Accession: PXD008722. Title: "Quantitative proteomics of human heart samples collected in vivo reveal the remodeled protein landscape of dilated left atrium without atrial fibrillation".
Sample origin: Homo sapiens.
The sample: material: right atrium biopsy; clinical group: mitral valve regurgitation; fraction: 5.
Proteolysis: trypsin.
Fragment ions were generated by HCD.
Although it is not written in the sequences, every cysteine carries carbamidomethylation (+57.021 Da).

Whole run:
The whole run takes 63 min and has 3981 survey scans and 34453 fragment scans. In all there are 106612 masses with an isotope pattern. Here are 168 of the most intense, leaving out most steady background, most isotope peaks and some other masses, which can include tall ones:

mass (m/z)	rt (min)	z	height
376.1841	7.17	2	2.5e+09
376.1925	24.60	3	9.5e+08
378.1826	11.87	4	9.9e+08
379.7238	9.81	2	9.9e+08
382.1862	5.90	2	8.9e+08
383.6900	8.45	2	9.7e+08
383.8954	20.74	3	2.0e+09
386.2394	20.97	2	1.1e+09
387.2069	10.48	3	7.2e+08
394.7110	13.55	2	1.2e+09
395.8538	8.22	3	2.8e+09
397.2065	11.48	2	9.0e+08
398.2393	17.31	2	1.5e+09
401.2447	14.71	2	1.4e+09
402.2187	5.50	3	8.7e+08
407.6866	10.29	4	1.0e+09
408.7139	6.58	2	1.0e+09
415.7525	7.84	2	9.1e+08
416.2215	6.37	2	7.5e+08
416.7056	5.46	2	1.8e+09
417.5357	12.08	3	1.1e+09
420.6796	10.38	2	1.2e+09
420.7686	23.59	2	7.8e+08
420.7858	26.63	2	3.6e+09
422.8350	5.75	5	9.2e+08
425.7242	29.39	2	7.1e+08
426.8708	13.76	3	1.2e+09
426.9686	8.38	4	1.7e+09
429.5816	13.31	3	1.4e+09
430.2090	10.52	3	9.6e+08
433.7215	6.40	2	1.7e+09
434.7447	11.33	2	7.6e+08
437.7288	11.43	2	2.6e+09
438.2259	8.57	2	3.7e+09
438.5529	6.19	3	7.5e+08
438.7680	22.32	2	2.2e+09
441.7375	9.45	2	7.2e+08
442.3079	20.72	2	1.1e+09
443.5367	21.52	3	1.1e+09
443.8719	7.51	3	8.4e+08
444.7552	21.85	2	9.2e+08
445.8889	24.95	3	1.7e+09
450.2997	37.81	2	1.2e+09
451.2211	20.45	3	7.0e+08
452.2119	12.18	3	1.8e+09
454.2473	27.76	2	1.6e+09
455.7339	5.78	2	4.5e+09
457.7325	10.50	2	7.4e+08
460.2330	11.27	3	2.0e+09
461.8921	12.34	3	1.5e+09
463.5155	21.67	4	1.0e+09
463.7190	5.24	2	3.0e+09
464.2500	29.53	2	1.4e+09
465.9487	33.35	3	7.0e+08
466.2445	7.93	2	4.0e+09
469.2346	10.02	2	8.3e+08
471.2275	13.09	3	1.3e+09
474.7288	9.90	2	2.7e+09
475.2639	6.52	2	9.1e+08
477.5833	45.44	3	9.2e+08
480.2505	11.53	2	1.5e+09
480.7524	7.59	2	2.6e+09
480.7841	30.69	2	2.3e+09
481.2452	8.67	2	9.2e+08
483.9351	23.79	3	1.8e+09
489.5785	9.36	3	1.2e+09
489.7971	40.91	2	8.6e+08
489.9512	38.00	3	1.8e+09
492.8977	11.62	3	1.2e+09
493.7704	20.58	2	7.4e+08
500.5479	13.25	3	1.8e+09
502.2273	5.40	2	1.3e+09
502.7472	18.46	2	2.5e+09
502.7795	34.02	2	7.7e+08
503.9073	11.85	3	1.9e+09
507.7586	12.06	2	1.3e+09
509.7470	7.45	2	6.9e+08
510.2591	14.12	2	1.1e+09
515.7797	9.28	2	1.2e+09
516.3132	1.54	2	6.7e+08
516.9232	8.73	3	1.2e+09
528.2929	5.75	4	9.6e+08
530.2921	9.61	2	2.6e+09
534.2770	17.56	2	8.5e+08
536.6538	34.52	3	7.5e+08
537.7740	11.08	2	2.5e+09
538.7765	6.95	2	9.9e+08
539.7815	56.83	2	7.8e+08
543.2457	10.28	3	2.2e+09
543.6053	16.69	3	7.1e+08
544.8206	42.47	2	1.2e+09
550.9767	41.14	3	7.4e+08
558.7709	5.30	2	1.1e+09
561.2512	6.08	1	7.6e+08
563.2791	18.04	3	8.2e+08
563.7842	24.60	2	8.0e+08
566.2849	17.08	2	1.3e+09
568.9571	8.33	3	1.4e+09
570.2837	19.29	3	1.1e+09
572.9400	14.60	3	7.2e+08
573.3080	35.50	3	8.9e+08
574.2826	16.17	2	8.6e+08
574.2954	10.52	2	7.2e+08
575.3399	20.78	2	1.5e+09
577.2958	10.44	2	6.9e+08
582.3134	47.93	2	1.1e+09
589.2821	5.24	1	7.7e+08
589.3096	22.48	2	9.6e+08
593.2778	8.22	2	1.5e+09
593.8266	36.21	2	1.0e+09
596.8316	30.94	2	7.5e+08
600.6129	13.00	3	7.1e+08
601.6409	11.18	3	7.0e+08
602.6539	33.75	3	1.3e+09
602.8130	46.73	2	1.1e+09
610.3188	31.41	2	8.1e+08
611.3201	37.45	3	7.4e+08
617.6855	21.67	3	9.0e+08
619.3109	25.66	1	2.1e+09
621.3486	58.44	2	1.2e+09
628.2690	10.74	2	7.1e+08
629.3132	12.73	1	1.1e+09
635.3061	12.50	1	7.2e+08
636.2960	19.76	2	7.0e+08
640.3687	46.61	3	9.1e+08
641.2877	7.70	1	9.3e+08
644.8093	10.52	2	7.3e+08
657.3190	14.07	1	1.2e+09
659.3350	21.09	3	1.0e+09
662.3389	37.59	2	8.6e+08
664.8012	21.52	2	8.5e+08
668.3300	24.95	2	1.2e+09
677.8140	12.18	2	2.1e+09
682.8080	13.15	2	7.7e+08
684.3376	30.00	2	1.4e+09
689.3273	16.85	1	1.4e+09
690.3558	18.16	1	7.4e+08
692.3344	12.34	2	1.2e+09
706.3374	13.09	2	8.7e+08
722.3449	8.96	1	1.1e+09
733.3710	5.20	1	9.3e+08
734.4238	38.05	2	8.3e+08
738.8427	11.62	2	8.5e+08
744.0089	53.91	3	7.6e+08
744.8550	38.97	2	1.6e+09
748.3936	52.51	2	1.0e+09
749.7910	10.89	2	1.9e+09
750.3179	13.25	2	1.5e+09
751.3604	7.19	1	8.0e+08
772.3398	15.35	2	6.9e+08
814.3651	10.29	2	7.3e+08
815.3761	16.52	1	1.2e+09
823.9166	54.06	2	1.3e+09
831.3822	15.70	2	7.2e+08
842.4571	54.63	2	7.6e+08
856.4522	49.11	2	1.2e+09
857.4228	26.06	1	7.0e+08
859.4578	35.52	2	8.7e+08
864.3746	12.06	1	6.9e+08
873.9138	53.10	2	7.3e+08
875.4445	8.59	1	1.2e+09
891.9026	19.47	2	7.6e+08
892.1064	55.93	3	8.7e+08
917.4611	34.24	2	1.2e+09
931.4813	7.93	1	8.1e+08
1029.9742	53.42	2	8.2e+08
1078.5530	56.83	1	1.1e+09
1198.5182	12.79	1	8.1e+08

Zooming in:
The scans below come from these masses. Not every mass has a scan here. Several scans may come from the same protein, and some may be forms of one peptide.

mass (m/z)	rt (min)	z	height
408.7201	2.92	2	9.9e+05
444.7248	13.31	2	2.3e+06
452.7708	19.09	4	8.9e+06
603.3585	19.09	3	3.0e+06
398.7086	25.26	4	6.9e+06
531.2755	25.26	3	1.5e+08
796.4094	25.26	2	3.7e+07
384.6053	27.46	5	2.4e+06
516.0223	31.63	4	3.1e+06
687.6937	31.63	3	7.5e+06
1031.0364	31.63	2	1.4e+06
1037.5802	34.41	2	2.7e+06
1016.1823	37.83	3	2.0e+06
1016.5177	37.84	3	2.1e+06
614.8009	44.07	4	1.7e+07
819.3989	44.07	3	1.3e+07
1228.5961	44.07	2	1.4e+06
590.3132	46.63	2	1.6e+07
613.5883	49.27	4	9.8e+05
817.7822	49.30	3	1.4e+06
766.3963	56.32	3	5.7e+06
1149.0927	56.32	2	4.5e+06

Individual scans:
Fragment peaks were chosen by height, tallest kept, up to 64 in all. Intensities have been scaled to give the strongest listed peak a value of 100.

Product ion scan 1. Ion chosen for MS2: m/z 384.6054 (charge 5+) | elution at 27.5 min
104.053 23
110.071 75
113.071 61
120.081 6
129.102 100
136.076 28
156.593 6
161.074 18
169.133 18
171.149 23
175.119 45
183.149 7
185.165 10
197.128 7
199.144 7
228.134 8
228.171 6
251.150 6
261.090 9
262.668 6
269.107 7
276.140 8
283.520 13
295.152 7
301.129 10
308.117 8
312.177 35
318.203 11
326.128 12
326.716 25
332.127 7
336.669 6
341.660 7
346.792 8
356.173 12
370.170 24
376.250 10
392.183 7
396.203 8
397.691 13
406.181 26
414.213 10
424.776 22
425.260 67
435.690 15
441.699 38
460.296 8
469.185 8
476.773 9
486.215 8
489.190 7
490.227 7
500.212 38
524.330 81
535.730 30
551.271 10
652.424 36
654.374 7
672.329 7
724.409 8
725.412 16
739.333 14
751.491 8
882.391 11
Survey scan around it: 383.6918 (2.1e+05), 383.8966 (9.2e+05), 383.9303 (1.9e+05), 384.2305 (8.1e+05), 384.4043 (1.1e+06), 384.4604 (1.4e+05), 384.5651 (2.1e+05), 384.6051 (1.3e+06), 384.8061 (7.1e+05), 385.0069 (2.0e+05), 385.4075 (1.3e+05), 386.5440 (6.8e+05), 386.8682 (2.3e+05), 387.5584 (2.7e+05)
Best match: GMHYLHMEAPVKVIHR as its M+1 isotope
Confidence: high, 99%
Runners-up: none
Source protein: Mitogen-activated protein kinase kinase kinase 20 (MAP3K20, Q9NYL2)
Interpreted peaks:
  104.053 M immonium
  110.071 H immonium
  136.076 Y immonium
  156.593 y2²⁺
  161.074 a2
  169.133 int. PV-CO
  175.119 y1
  197.128 int. PV
  228.171 int. VK
  251.150 int. LH
  261.090 int. ME
  262.668 y4²⁺
  269.107 int. MH
  283.520 y7³⁺
  295.152 y2-NH3
  301.129 int. HY
  308.117 b3-H2O
  312.177 y2
  318.203 y5-NH3²⁺
  326.128 b3
  326.716 y5²⁺
  332.127 int. MEA
  346.792 y14⁵⁺
  370.170 b6²⁺
  376.250 y6²⁺
  414.213 int. HYL
  424.776 y7²⁺
  425.260 y3
  435.690 b7²⁺
  460.296 y8²⁺
  469.185 int. HMEA
  489.190 b4
  500.212 b8²⁺
  524.330 y4
  535.730 b9²⁺
  551.271 int. HYLH
  652.424 y5
  739.333 b6
  751.491 y6

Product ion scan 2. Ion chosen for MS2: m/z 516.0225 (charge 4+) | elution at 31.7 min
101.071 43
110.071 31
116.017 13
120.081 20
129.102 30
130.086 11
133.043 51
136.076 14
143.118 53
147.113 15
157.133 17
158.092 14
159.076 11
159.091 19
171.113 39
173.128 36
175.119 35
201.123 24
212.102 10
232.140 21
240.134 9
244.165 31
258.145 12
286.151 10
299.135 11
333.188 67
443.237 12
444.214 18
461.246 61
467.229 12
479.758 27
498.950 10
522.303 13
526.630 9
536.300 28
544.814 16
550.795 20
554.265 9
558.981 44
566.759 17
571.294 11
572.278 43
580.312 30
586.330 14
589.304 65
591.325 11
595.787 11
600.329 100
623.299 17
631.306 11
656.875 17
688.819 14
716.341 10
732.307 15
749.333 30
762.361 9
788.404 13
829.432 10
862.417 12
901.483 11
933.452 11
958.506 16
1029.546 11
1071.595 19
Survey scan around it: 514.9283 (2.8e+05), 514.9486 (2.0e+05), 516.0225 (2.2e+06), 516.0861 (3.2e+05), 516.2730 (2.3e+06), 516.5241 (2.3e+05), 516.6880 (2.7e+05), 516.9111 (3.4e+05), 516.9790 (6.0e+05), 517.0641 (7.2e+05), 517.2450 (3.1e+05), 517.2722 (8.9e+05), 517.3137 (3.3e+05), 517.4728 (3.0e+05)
Best match: VASLLEHHALQLCQQTGR
Confidence: high, 99%
Runners-up: none
Source protein: Coiled-coil domain-containing protein 22 (CCDC22, O60826)
Interpreted peaks:
  101.071 Q immonium
  110.071 H immonium
  133.043 C(cam) immonium
  143.118 a2
  158.092 y1-NH3
  159.076 int. AS
  171.113 b2
  173.128 int. SL-CO
  175.119 y1
  201.123 int. SL
  232.140 y2
  240.134 b3-H2O
  258.145 b3
  286.151 y5-H2O²⁺
  333.188 y3
  443.237 y4-H2O
  461.246 y4
  479.758 b9²⁺
  536.300 b10²⁺
  571.294 y5-H2O
  572.278 y5-NH3
  589.304 y5
  591.325 b11-H2O²⁺
  600.329 b11²⁺
  656.875 b12²⁺
  716.341 y12-NH3²⁺
  732.307 y6-NH3
  749.333 y6
  862.417 y7
  958.506 b9
  1071.595 b10

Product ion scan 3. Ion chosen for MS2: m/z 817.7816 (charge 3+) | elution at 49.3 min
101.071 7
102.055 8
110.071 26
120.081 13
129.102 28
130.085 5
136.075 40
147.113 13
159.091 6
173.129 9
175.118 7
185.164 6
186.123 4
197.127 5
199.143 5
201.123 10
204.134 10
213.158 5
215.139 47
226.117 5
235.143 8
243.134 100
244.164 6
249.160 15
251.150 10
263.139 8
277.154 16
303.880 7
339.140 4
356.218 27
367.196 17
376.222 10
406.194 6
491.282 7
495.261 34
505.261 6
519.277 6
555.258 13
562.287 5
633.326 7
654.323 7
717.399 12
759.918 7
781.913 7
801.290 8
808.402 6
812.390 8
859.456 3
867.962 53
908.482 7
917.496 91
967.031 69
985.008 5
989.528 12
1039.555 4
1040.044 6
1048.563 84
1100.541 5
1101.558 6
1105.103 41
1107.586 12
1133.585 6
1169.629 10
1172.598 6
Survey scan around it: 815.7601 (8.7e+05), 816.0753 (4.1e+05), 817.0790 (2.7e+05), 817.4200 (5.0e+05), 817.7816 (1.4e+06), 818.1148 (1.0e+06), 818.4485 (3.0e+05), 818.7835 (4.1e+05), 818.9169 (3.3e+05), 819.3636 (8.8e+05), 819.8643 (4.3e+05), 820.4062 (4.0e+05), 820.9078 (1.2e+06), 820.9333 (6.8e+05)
Best match: LEIYVVTAEGLRPVKEVGMYGK
Confidence: high, 99%
Runners-up: none
Source protein: DNA damage-binding protein 1 (DDB1, Q16531)
Interpreted peaks:
  102.055 E immonium
  129.102 y1-H2O
  130.085 y1-NH3
  136.075 Y immonium
  147.113 y1
  173.129 int. VT-CO
  186.123 y2-H2O
  197.127 int. PV
  199.143 int. VV
  201.123 int. VT
  204.134 y2
  215.139 a2
  235.143 int. YV-CO
  243.134 b2
  249.160 int. IY-CO
  263.139 int. YV
  277.154 int. IY
  356.218 b3
  367.196 y3
  376.222 int. IYV
  406.194 int. EIY
  491.282 a4
  505.261 int. EIYV
  519.277 b4
  555.258 y5
  654.323 y6
  717.399 y13²⁺
  781.913 y14²⁺
  859.456 y16-NH3²⁺
  867.962 y16²⁺
  917.496 y17²⁺
  967.031 y18²⁺
  1039.555 y19-H2O²⁺
  1040.044 y19-NH3²⁺
  1048.563 y19²⁺
  1105.103 y20²⁺
  1107.586 y10
  1169.629 y21²⁺

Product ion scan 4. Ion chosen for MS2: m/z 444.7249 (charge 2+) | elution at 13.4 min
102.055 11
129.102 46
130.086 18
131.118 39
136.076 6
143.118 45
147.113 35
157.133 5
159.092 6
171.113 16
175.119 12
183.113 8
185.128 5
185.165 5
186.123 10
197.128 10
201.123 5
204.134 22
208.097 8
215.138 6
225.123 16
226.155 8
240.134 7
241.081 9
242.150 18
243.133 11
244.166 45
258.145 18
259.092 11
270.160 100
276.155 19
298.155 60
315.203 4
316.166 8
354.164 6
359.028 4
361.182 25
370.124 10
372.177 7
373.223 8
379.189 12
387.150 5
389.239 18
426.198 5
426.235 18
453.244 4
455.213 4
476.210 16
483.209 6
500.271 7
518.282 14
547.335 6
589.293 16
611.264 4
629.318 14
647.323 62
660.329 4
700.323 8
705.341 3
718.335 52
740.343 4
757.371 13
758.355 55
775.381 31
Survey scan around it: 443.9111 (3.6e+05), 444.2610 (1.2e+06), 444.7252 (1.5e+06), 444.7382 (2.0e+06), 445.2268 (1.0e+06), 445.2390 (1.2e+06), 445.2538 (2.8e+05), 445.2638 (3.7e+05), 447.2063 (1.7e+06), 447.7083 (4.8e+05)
Best match: AVEIDGER
Confidence: high, 98%
Runners-up: none
Source protein: Ras-related protein Rab-33B (RAB33B, Q9H082)
Interpreted peaks:
  102.055 E immonium
  143.118 a2
  171.113 b2
  175.119 y1
  361.182 y3
  476.210 y4
  589.293 y5
  700.323 y6-H2O
  718.335 y6

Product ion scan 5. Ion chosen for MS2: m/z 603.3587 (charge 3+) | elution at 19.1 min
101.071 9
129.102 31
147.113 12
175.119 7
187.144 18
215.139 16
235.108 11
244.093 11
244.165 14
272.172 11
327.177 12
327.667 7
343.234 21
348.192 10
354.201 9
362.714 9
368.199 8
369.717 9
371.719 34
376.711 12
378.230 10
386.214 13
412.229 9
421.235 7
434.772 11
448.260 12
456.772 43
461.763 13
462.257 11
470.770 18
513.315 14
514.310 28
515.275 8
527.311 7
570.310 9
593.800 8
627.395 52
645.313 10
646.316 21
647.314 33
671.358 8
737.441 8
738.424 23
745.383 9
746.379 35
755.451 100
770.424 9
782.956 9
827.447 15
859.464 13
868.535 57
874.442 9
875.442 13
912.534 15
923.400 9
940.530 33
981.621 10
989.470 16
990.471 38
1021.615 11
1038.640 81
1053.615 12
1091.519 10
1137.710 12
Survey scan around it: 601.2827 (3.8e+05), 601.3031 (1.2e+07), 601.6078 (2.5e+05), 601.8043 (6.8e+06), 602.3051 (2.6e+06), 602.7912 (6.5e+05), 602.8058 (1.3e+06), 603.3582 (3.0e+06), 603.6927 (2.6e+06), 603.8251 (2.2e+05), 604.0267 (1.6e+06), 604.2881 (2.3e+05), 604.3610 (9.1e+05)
Best match: RGKNNTVGLIQLNRPK
Confidence: high, 99%
Runners-up: none
Source protein: Enoyl-CoA hydratase, mitochondrial (ECHS1, P30084)
Interpreted peaks:
  101.071 Q immonium
  129.102 y1-H2O
  147.113 y1
  244.165 y2
  327.177 b6-H2O²⁺
  327.667 b6-NH3²⁺
  369.717 y6-NH3²⁺
  376.711 b7-H2O²⁺
  378.230 y6²⁺
  434.772 y7²⁺
  461.763 b9-H2O²⁺
  462.257 b9-NH3²⁺
  470.770 b9²⁺
  514.310 y4
  527.311 b10²⁺
  570.310 b5
  627.395 y5
  671.358 b6
  738.424 y6-NH3
  755.451 y6
  770.424 b7
  782.956 b14²⁺
  827.447 b8
  868.535 y7
  912.534 a9
  940.530 b9
  981.621 y8
  1021.615 y9-NH3
  1038.640 y9
  1053.615 b10
  1137.710 y10

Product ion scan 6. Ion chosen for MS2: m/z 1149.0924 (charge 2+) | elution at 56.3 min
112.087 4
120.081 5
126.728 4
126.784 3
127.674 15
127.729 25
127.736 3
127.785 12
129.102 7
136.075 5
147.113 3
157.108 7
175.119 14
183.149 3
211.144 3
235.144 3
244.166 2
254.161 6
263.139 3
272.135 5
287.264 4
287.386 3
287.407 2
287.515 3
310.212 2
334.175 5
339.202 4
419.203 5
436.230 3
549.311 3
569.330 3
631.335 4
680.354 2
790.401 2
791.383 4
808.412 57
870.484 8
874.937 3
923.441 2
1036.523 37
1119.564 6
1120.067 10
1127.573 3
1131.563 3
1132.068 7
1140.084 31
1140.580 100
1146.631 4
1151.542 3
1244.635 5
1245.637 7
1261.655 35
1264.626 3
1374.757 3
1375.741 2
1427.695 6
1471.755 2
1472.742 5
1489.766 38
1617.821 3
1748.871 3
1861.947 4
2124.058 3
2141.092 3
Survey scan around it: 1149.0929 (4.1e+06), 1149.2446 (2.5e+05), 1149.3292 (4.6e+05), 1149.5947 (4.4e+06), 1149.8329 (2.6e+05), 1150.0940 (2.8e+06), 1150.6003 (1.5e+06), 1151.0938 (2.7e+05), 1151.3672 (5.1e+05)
Best match: RPVLFQEYLDIDQMIFNR
Confidence: high, 99%
Runners-up: none
Source protein: Amine oxidase [copper-containing] 3 (AOC3, Q16853)
Interpreted peaks:
  112.087 R-NH3 immonium
  120.081 F immonium
  136.075 Y immonium
  157.108 y1-H2O
  175.119 y1
  254.161 b2
  272.135 y2-NH3
  310.212 int. PVL
  419.203 y3-NH3
  436.230 y3
  549.311 y4
  631.335 b10²⁺
  680.354 y5
  791.383 y6-NH3
  808.412 y6
  870.484 b7
  874.937 b14²⁺
  923.441 y7
  1036.523 y8
  1140.084 prec-H2O²⁺
  1140.580 prec-NH3²⁺
  1146.631 b9
  1151.542 y9
  1244.635 b10-NH3
  1245.637 b10-NH3+i
  1261.655 b10
  1264.626 y10
  1427.695 y11
  1471.755 b12-H2O
  1472.742 b12-NH3
  1489.766 b12
  1617.821 b13
  1748.871 b14
  1861.947 b15
  2124.058 y17-NH3
  2141.092 y17

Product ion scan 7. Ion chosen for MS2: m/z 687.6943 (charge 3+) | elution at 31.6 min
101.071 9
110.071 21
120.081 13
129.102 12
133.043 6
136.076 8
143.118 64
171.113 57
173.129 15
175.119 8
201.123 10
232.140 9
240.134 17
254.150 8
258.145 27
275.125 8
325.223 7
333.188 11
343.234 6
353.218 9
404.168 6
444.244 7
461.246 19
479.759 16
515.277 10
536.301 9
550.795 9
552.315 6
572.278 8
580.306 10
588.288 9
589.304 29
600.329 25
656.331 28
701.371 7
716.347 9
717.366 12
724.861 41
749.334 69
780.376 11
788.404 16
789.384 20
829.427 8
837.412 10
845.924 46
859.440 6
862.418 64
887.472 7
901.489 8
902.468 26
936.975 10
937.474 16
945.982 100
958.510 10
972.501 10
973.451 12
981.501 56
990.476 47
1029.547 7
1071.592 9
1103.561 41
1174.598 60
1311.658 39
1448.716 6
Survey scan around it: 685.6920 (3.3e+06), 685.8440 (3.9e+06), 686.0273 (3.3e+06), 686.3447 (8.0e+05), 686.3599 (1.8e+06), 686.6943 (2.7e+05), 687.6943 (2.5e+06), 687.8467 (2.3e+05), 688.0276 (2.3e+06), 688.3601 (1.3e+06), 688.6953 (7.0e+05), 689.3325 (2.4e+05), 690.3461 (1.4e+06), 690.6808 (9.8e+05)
The same neutral mass as scan 2, at another charge and at about the same time. Shared peaks include scan 2's b11²⁺, y1, y2, y3, y4, y5, y6 and y7.
Best match: VASLLEHHALQLCQQTGR
Confidence: high, 99%
Runners-up: none
Source protein: Coiled-coil domain-containing protein 22 (CCDC22, O60826)
Interpreted peaks:
  101.071 Q immonium
  110.071 H immonium
  133.043 C(cam) immonium
  143.118 a2
  171.113 b2
  173.129 int. SL-CO
  175.119 y1
  201.123 int. SL
  232.140 y2
  240.134 b3-H2O
  258.145 b3
  275.125 int. HH
  333.188 y3
  353.218 b4-H2O
  404.168 int. EHH
  444.244 b8²⁺
  461.246 y4
  479.759 b9²⁺
  536.301 b10²⁺
  572.278 y5-NH3
  589.304 y5
  600.329 b11²⁺
  656.331 y11²⁺
  716.347 y12-NH3²⁺
  724.861 y12²⁺
  749.334 y6
  780.376 y13-H2O²⁺
  789.384 y13²⁺
  837.412 y14-NH3²⁺
  845.924 y14²⁺
  862.418 y7
  887.472 b8
  902.468 y15²⁺
  936.975 y16-H2O²⁺
  937.474 y16-NH3²⁺
  945.982 y16²⁺
  958.510 b9
  972.501 y17-H2O²⁺
  973.451 y8-NH3
  981.501 y17²⁺
  990.476 y8
  1071.592 b10
  1103.561 y9
  1174.598 y10
  1311.658 y11
  1448.716 y12

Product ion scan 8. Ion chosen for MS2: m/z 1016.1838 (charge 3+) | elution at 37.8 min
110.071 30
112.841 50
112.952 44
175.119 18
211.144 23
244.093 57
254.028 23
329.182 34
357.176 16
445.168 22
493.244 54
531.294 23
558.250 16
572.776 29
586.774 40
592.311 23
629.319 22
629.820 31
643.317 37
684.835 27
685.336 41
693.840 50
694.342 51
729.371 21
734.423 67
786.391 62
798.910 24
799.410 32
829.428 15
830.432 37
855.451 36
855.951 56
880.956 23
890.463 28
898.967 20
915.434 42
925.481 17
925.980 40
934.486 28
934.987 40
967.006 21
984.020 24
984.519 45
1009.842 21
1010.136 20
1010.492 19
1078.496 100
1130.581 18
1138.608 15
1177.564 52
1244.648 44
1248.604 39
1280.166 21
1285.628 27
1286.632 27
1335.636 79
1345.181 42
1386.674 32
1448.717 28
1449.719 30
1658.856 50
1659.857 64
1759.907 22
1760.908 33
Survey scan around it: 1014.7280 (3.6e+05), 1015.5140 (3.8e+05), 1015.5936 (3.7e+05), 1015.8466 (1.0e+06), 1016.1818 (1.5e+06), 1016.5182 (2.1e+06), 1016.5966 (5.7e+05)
Best match: PCPGGPAPPRHHGPPGPTFFRQQDGLLR
Confidence: very low, 35%
Runners-up: none
Interpreted peaks:
  110.071 H immonium
  175.119 y1
  855.951 y15-H2O²⁺
  1010.492 prec-NH3³⁺

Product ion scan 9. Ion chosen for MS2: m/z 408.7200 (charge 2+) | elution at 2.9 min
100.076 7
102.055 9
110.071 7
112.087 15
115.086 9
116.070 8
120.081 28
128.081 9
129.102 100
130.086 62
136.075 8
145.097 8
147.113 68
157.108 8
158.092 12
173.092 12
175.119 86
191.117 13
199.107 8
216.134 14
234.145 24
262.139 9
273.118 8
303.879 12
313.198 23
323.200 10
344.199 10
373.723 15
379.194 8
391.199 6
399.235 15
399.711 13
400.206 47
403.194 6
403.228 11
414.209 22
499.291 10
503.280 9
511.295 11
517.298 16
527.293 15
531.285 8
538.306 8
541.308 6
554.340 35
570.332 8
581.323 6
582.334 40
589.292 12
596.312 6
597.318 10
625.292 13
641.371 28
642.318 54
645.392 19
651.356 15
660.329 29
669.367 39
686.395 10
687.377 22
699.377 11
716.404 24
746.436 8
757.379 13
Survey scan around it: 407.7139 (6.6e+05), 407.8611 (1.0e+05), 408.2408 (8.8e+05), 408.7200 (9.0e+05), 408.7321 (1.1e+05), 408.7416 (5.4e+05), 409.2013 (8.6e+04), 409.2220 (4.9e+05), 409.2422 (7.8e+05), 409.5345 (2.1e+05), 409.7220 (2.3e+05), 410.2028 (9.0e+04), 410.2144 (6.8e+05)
Best match: RAGELDR
Confidence: fairly high, 95%
Runners-up: none
Source protein: Coiled-coil and C2 domain-containing protein 1B (CC2D1B, Q5T0F9)
Interpreted peaks:
  102.055 E immonium
  112.087 R-NH3 immonium
  157.108 y1-H2O
  158.092 y1-NH3
  175.119 y1
  273.118 y2-NH3
  399.711 prec-H2O²⁺
  400.206 prec-NH3²⁺
  403.228 y3
  414.209 b4
  527.293 b5
  589.292 y5
  625.292 b6-NH3
  642.318 b6
  660.329 y6

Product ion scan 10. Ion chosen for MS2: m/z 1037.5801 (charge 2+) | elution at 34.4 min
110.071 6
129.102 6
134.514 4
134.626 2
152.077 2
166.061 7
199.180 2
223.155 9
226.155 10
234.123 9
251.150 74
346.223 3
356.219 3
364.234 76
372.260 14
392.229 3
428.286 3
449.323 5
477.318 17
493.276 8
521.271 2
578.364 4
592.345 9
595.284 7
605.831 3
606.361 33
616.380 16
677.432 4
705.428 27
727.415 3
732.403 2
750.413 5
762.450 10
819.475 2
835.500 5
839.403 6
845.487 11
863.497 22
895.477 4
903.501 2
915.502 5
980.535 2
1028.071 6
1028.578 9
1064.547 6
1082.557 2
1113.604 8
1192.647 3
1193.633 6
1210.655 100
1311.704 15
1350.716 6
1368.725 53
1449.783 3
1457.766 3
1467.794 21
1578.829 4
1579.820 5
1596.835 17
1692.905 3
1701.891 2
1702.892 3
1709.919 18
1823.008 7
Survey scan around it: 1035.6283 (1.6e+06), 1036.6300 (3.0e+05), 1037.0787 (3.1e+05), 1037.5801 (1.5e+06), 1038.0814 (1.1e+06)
Best match: LHIIEVGTPPTGNQPFPKK as its M+1 isotope
Confidence: high, 99%
Runners-up: none
Source protein: Clathrin heavy chain 1 (CLTC, Q00610)
Interpreted peaks:
  110.071 H immonium
  129.102 y1-H2O
  223.155 a2
  226.155 int. PK
  251.150 b2
  346.223 b3-H2O
  356.219 int. IIE
  364.234 b3
  372.260 y3
  449.323 a4
  477.318 b4
  493.276 int. HIIE
  578.364 a5
  595.284 int. PPTGNQ
  605.831 y11²⁺
  606.361 b5
  616.380 y5
  677.432 a6
  705.428 b6
  727.415 y6-NH3
  762.450 b7
  835.500 a8
  845.487 b8-H2O
  863.497 b8
  915.502 y8
  980.535 y18²⁺
  1028.071 prec-H2O²⁺
  1028.578 prec-H2O²⁺+i
  1113.604 y10
  1192.647 y11-H2O
  1193.633 y11-NH3
  1210.655 y11
  1311.704 y12
  1350.716 y13-H2O
  1368.725 y13
  1449.783 y14-H2O
  1457.766 b14
  1467.794 y14
  1578.829 y15-H2O
  1579.820 y15-NH3
  1596.835 y15
  1692.905 y16-NH3
  1701.891 b16
  1702.892 b16+i
  1709.919 y16
  1823.008 y17

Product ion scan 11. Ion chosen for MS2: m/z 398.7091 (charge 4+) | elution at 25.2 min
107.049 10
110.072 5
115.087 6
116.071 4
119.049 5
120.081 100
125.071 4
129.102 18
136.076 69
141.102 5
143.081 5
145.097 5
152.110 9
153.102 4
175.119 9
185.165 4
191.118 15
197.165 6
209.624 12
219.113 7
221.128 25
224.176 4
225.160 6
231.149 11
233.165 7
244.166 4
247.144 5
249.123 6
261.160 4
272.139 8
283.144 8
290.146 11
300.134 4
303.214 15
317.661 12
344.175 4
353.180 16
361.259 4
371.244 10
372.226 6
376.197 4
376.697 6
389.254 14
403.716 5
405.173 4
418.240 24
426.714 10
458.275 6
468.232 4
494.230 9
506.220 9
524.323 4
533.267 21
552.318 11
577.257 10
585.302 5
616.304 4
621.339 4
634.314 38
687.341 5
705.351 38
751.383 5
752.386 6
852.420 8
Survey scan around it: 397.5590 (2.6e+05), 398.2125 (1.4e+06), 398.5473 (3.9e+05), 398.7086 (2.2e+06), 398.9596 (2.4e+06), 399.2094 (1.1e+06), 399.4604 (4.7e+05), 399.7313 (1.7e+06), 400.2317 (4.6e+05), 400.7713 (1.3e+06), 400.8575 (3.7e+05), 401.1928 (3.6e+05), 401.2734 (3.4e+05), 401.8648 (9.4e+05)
Best match: KLFYSTFATDDRK
Confidence: high, 99%
Runners-up: none
Source protein: Enoyl-CoA hydratase, mitochondrial (ECHS1, P30084)
Interpreted peaks:
  120.081 F immonium
  129.102 y1-H2O
  136.076 Y immonium
  152.110 y2²⁺
  191.118 int. FA-CO
  209.624 y3²⁺
  219.113 int. FA
  221.128 int. TF-CO
  224.176 b2-H2O
  225.160 b2-NH3
  233.165 int. LF-CO
  249.123 int. TF
  261.160 int. LF
  303.214 y2
  317.661 y5²⁺
  344.175 y6-H2O²⁺
  353.180 y6²⁺
  361.259 a3
  371.244 b3-H2O
  372.226 b3-NH3
  389.254 b3
  418.240 y3
  426.714 y7²⁺
  468.232 y8-H2O²⁺
  524.323 a4
  533.267 y4
  552.318 b4
  616.304 y5-H2O
  621.339 b5-H2O
  634.314 y5
  687.341 y6-H2O
  705.351 y6
  852.420 y7

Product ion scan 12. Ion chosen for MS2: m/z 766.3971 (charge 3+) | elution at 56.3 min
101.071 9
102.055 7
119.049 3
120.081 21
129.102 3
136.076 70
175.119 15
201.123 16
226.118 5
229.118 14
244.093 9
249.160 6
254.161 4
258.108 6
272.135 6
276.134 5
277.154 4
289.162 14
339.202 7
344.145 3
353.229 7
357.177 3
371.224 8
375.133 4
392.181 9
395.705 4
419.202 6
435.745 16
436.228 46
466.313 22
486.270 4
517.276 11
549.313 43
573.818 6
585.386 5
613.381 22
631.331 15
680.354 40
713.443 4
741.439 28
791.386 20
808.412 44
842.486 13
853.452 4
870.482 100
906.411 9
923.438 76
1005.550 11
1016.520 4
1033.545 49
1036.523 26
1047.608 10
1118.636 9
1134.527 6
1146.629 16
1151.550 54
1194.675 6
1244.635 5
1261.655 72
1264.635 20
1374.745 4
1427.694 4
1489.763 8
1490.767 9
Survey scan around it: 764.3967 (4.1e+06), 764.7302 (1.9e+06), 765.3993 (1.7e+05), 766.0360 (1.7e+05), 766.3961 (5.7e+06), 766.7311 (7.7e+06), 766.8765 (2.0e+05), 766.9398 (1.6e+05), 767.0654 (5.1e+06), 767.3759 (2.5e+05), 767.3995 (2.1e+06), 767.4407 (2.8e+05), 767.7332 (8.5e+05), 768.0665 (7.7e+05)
The same neutral mass as scan 6, at another charge and at about the same time. Recurring here: that scan's y4, y5, y6, y7, y8, y9, y10 and y11.
Best match: RPVLFQEYLDIDQMIFNR
Confidence: high, 99%
Runners-up: none
Source protein: Amine oxidase [copper-containing] 3 (AOC3, Q16853)
Interpreted peaks:
  101.071 Q immonium
  102.055 E immonium
  120.081 F immonium
  136.076 Y immonium
  175.119 y1
  201.123 int. LD-CO
  229.118 int. LD
  244.093 int. DQ
  249.160 int. YL-CO
  254.161 b2
  258.108 int. QE
  272.135 y2-NH3
  276.134 int. FQ
  277.154 int. YL
  289.162 y2
  344.145 int. DID
  353.229 b3
  357.177 int. IDQ
  371.224 b6²⁺
  375.133 int. DQM
  392.181 int. YLD
  419.202 y3-NH3
  435.745 b7²⁺
  436.228 y3
  466.313 b4
  517.276 b8²⁺
  549.313 y4
  573.818 b9²⁺
  585.386 a5
  613.381 b5
  631.331 b10²⁺
  680.354 y5
  713.443 a6
  741.439 b6
  791.386 y6-NH3
  808.412 y6
  842.486 a7
  853.452 b7-NH3
  870.482 b7
  906.411 y7-NH3
  923.438 y7
  1005.550 a8
  1016.520 b8-NH3
  1033.545 b8
  1036.523 y8
  1118.636 a9
  1134.527 y9-NH3
  1146.629 b9
  1151.550 y9
  1244.635 b10-NH3
  1261.655 b10
  1264.635 y10
  1374.745 b11
  1427.694 y11
  1489.763 b12
  1490.767 b12+i

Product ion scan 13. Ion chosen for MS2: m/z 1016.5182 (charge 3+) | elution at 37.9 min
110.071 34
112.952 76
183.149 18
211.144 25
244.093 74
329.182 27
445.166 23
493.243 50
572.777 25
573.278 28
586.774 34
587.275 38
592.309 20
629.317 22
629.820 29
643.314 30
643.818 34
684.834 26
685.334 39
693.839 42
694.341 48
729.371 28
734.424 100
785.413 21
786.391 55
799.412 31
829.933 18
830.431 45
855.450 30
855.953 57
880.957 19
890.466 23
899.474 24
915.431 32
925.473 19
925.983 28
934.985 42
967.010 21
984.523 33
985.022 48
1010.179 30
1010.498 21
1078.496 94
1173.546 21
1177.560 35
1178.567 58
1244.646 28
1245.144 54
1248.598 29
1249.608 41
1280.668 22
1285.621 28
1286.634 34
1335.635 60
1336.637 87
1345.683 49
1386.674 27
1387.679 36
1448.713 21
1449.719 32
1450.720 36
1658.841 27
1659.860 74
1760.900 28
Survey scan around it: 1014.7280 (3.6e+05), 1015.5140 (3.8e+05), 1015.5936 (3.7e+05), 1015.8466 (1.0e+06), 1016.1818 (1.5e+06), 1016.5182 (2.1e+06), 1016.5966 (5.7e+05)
Best match: no reliable match

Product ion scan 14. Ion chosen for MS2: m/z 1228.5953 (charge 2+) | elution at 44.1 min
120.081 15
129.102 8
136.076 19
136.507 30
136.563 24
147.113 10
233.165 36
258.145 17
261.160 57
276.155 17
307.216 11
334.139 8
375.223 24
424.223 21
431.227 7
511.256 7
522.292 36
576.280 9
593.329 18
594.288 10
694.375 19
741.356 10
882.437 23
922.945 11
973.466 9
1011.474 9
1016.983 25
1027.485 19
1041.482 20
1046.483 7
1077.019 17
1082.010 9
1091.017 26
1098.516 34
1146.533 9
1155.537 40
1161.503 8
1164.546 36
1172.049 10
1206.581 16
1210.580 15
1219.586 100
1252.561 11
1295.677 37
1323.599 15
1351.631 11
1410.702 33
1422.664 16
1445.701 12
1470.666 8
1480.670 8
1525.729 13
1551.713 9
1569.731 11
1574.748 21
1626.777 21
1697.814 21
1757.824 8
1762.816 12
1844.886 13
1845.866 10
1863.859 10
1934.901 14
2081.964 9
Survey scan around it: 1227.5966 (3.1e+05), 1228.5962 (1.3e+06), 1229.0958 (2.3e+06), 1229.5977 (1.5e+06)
Best match: LFYSTFATDDRKEGMTAFVEK
Confidence: high, 99%
Runners-up: none
Source protein: Enoyl-CoA hydratase, mitochondrial (ECHS1, P30084)
Interpreted peaks:
  120.081 F immonium
  129.102 y1-H2O
  136.076 Y immonium
  147.113 y1
  233.165 a2
  258.145 y2-H2O
  261.160 b2
  276.155 y2
  375.223 y3
  424.223 b3
  511.256 b4
  522.292 y4
  593.329 y5
  594.288 b5-H2O
  694.375 y6
  741.356 b6-H2O
  882.437 y8
  922.945 y16²⁺
  973.466 y17²⁺
  1011.474 y9
  1016.983 y18²⁺
  1041.482 b18²⁺
  1046.483 b9
  1082.010 b19-H2O²⁺
  1091.017 b19²⁺
  1098.516 y19²⁺
  1146.533 b20-H2O²⁺
  1155.537 b20²⁺
  1161.503 b10
  1172.049 y20²⁺
  1219.586 prec-H2O²⁺
  1295.677 y11
  1410.702 y12
  1445.701 b12
  1525.729 y13
  1574.748 b13
  1626.777 y14
  1697.814 y15
  1762.816 b15
  1844.886 y16
  1863.859 b16
  1934.901 b17
  2081.964 b18

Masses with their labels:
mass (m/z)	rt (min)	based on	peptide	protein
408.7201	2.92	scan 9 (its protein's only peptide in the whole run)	RAGELDR	CC2D1B (rests on one peptide)
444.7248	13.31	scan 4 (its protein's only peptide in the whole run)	AVEIDGER	RAB33B (rests on one peptide)
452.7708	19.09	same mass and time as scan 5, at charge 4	RGKNNTVGLIQLNRPK	ECHS1
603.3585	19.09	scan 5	RGKNNTVGLIQLNRPK	ECHS1
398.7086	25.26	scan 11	KLFYSTFATDDRK	ECHS1
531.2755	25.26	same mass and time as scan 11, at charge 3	KLFYSTFATDDRK	ECHS1
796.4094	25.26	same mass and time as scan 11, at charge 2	KLFYSTFATDDRK	ECHS1
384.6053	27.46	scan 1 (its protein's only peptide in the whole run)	GMHYLHMEAPVKVIHR as its M+1 isotope	MAP3K20 (rests on one peptide)
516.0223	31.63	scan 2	VASLLEHHALQLCQQTGR	CCDC22
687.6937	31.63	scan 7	VASLLEHHALQLCQQTGR	CCDC22
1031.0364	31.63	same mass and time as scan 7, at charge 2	VASLLEHHALQLCQQTGR	CCDC22
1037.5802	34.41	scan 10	LHIIEVGTPPTGNQPFPKK as its M+1 isotope	CLTC
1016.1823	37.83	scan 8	PCPGGPAPPRHHGPPGPTFFRQQDGLLR (only a guess)	-
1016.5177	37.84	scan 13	unlabelled	-
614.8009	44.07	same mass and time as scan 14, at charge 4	LFYSTFATDDRKEGMTAFVEK	ECHS1
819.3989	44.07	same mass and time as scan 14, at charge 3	LFYSTFATDDRKEGMTAFVEK	ECHS1
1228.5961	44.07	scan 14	LFYSTFATDDRKEGMTAFVEK	ECHS1
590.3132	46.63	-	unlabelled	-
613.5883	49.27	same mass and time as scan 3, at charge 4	LEIYVVTAEGLRPVKEVGMYGK	DDB1
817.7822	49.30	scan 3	LEIYVVTAEGLRPVKEVGMYGK	DDB1
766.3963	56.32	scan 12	RPVLFQEYLDIDQMIFNR	AOC3
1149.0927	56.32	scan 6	RPVLFQEYLDIDQMIFNR	AOC3

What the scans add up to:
- Scans 5, 11 and 14: 3 peptides of Enoyl-CoA hydratase, mitochondrial (ECHS1, P30084). These scans cover residues 41-56 and 261-282 of its 290 residues.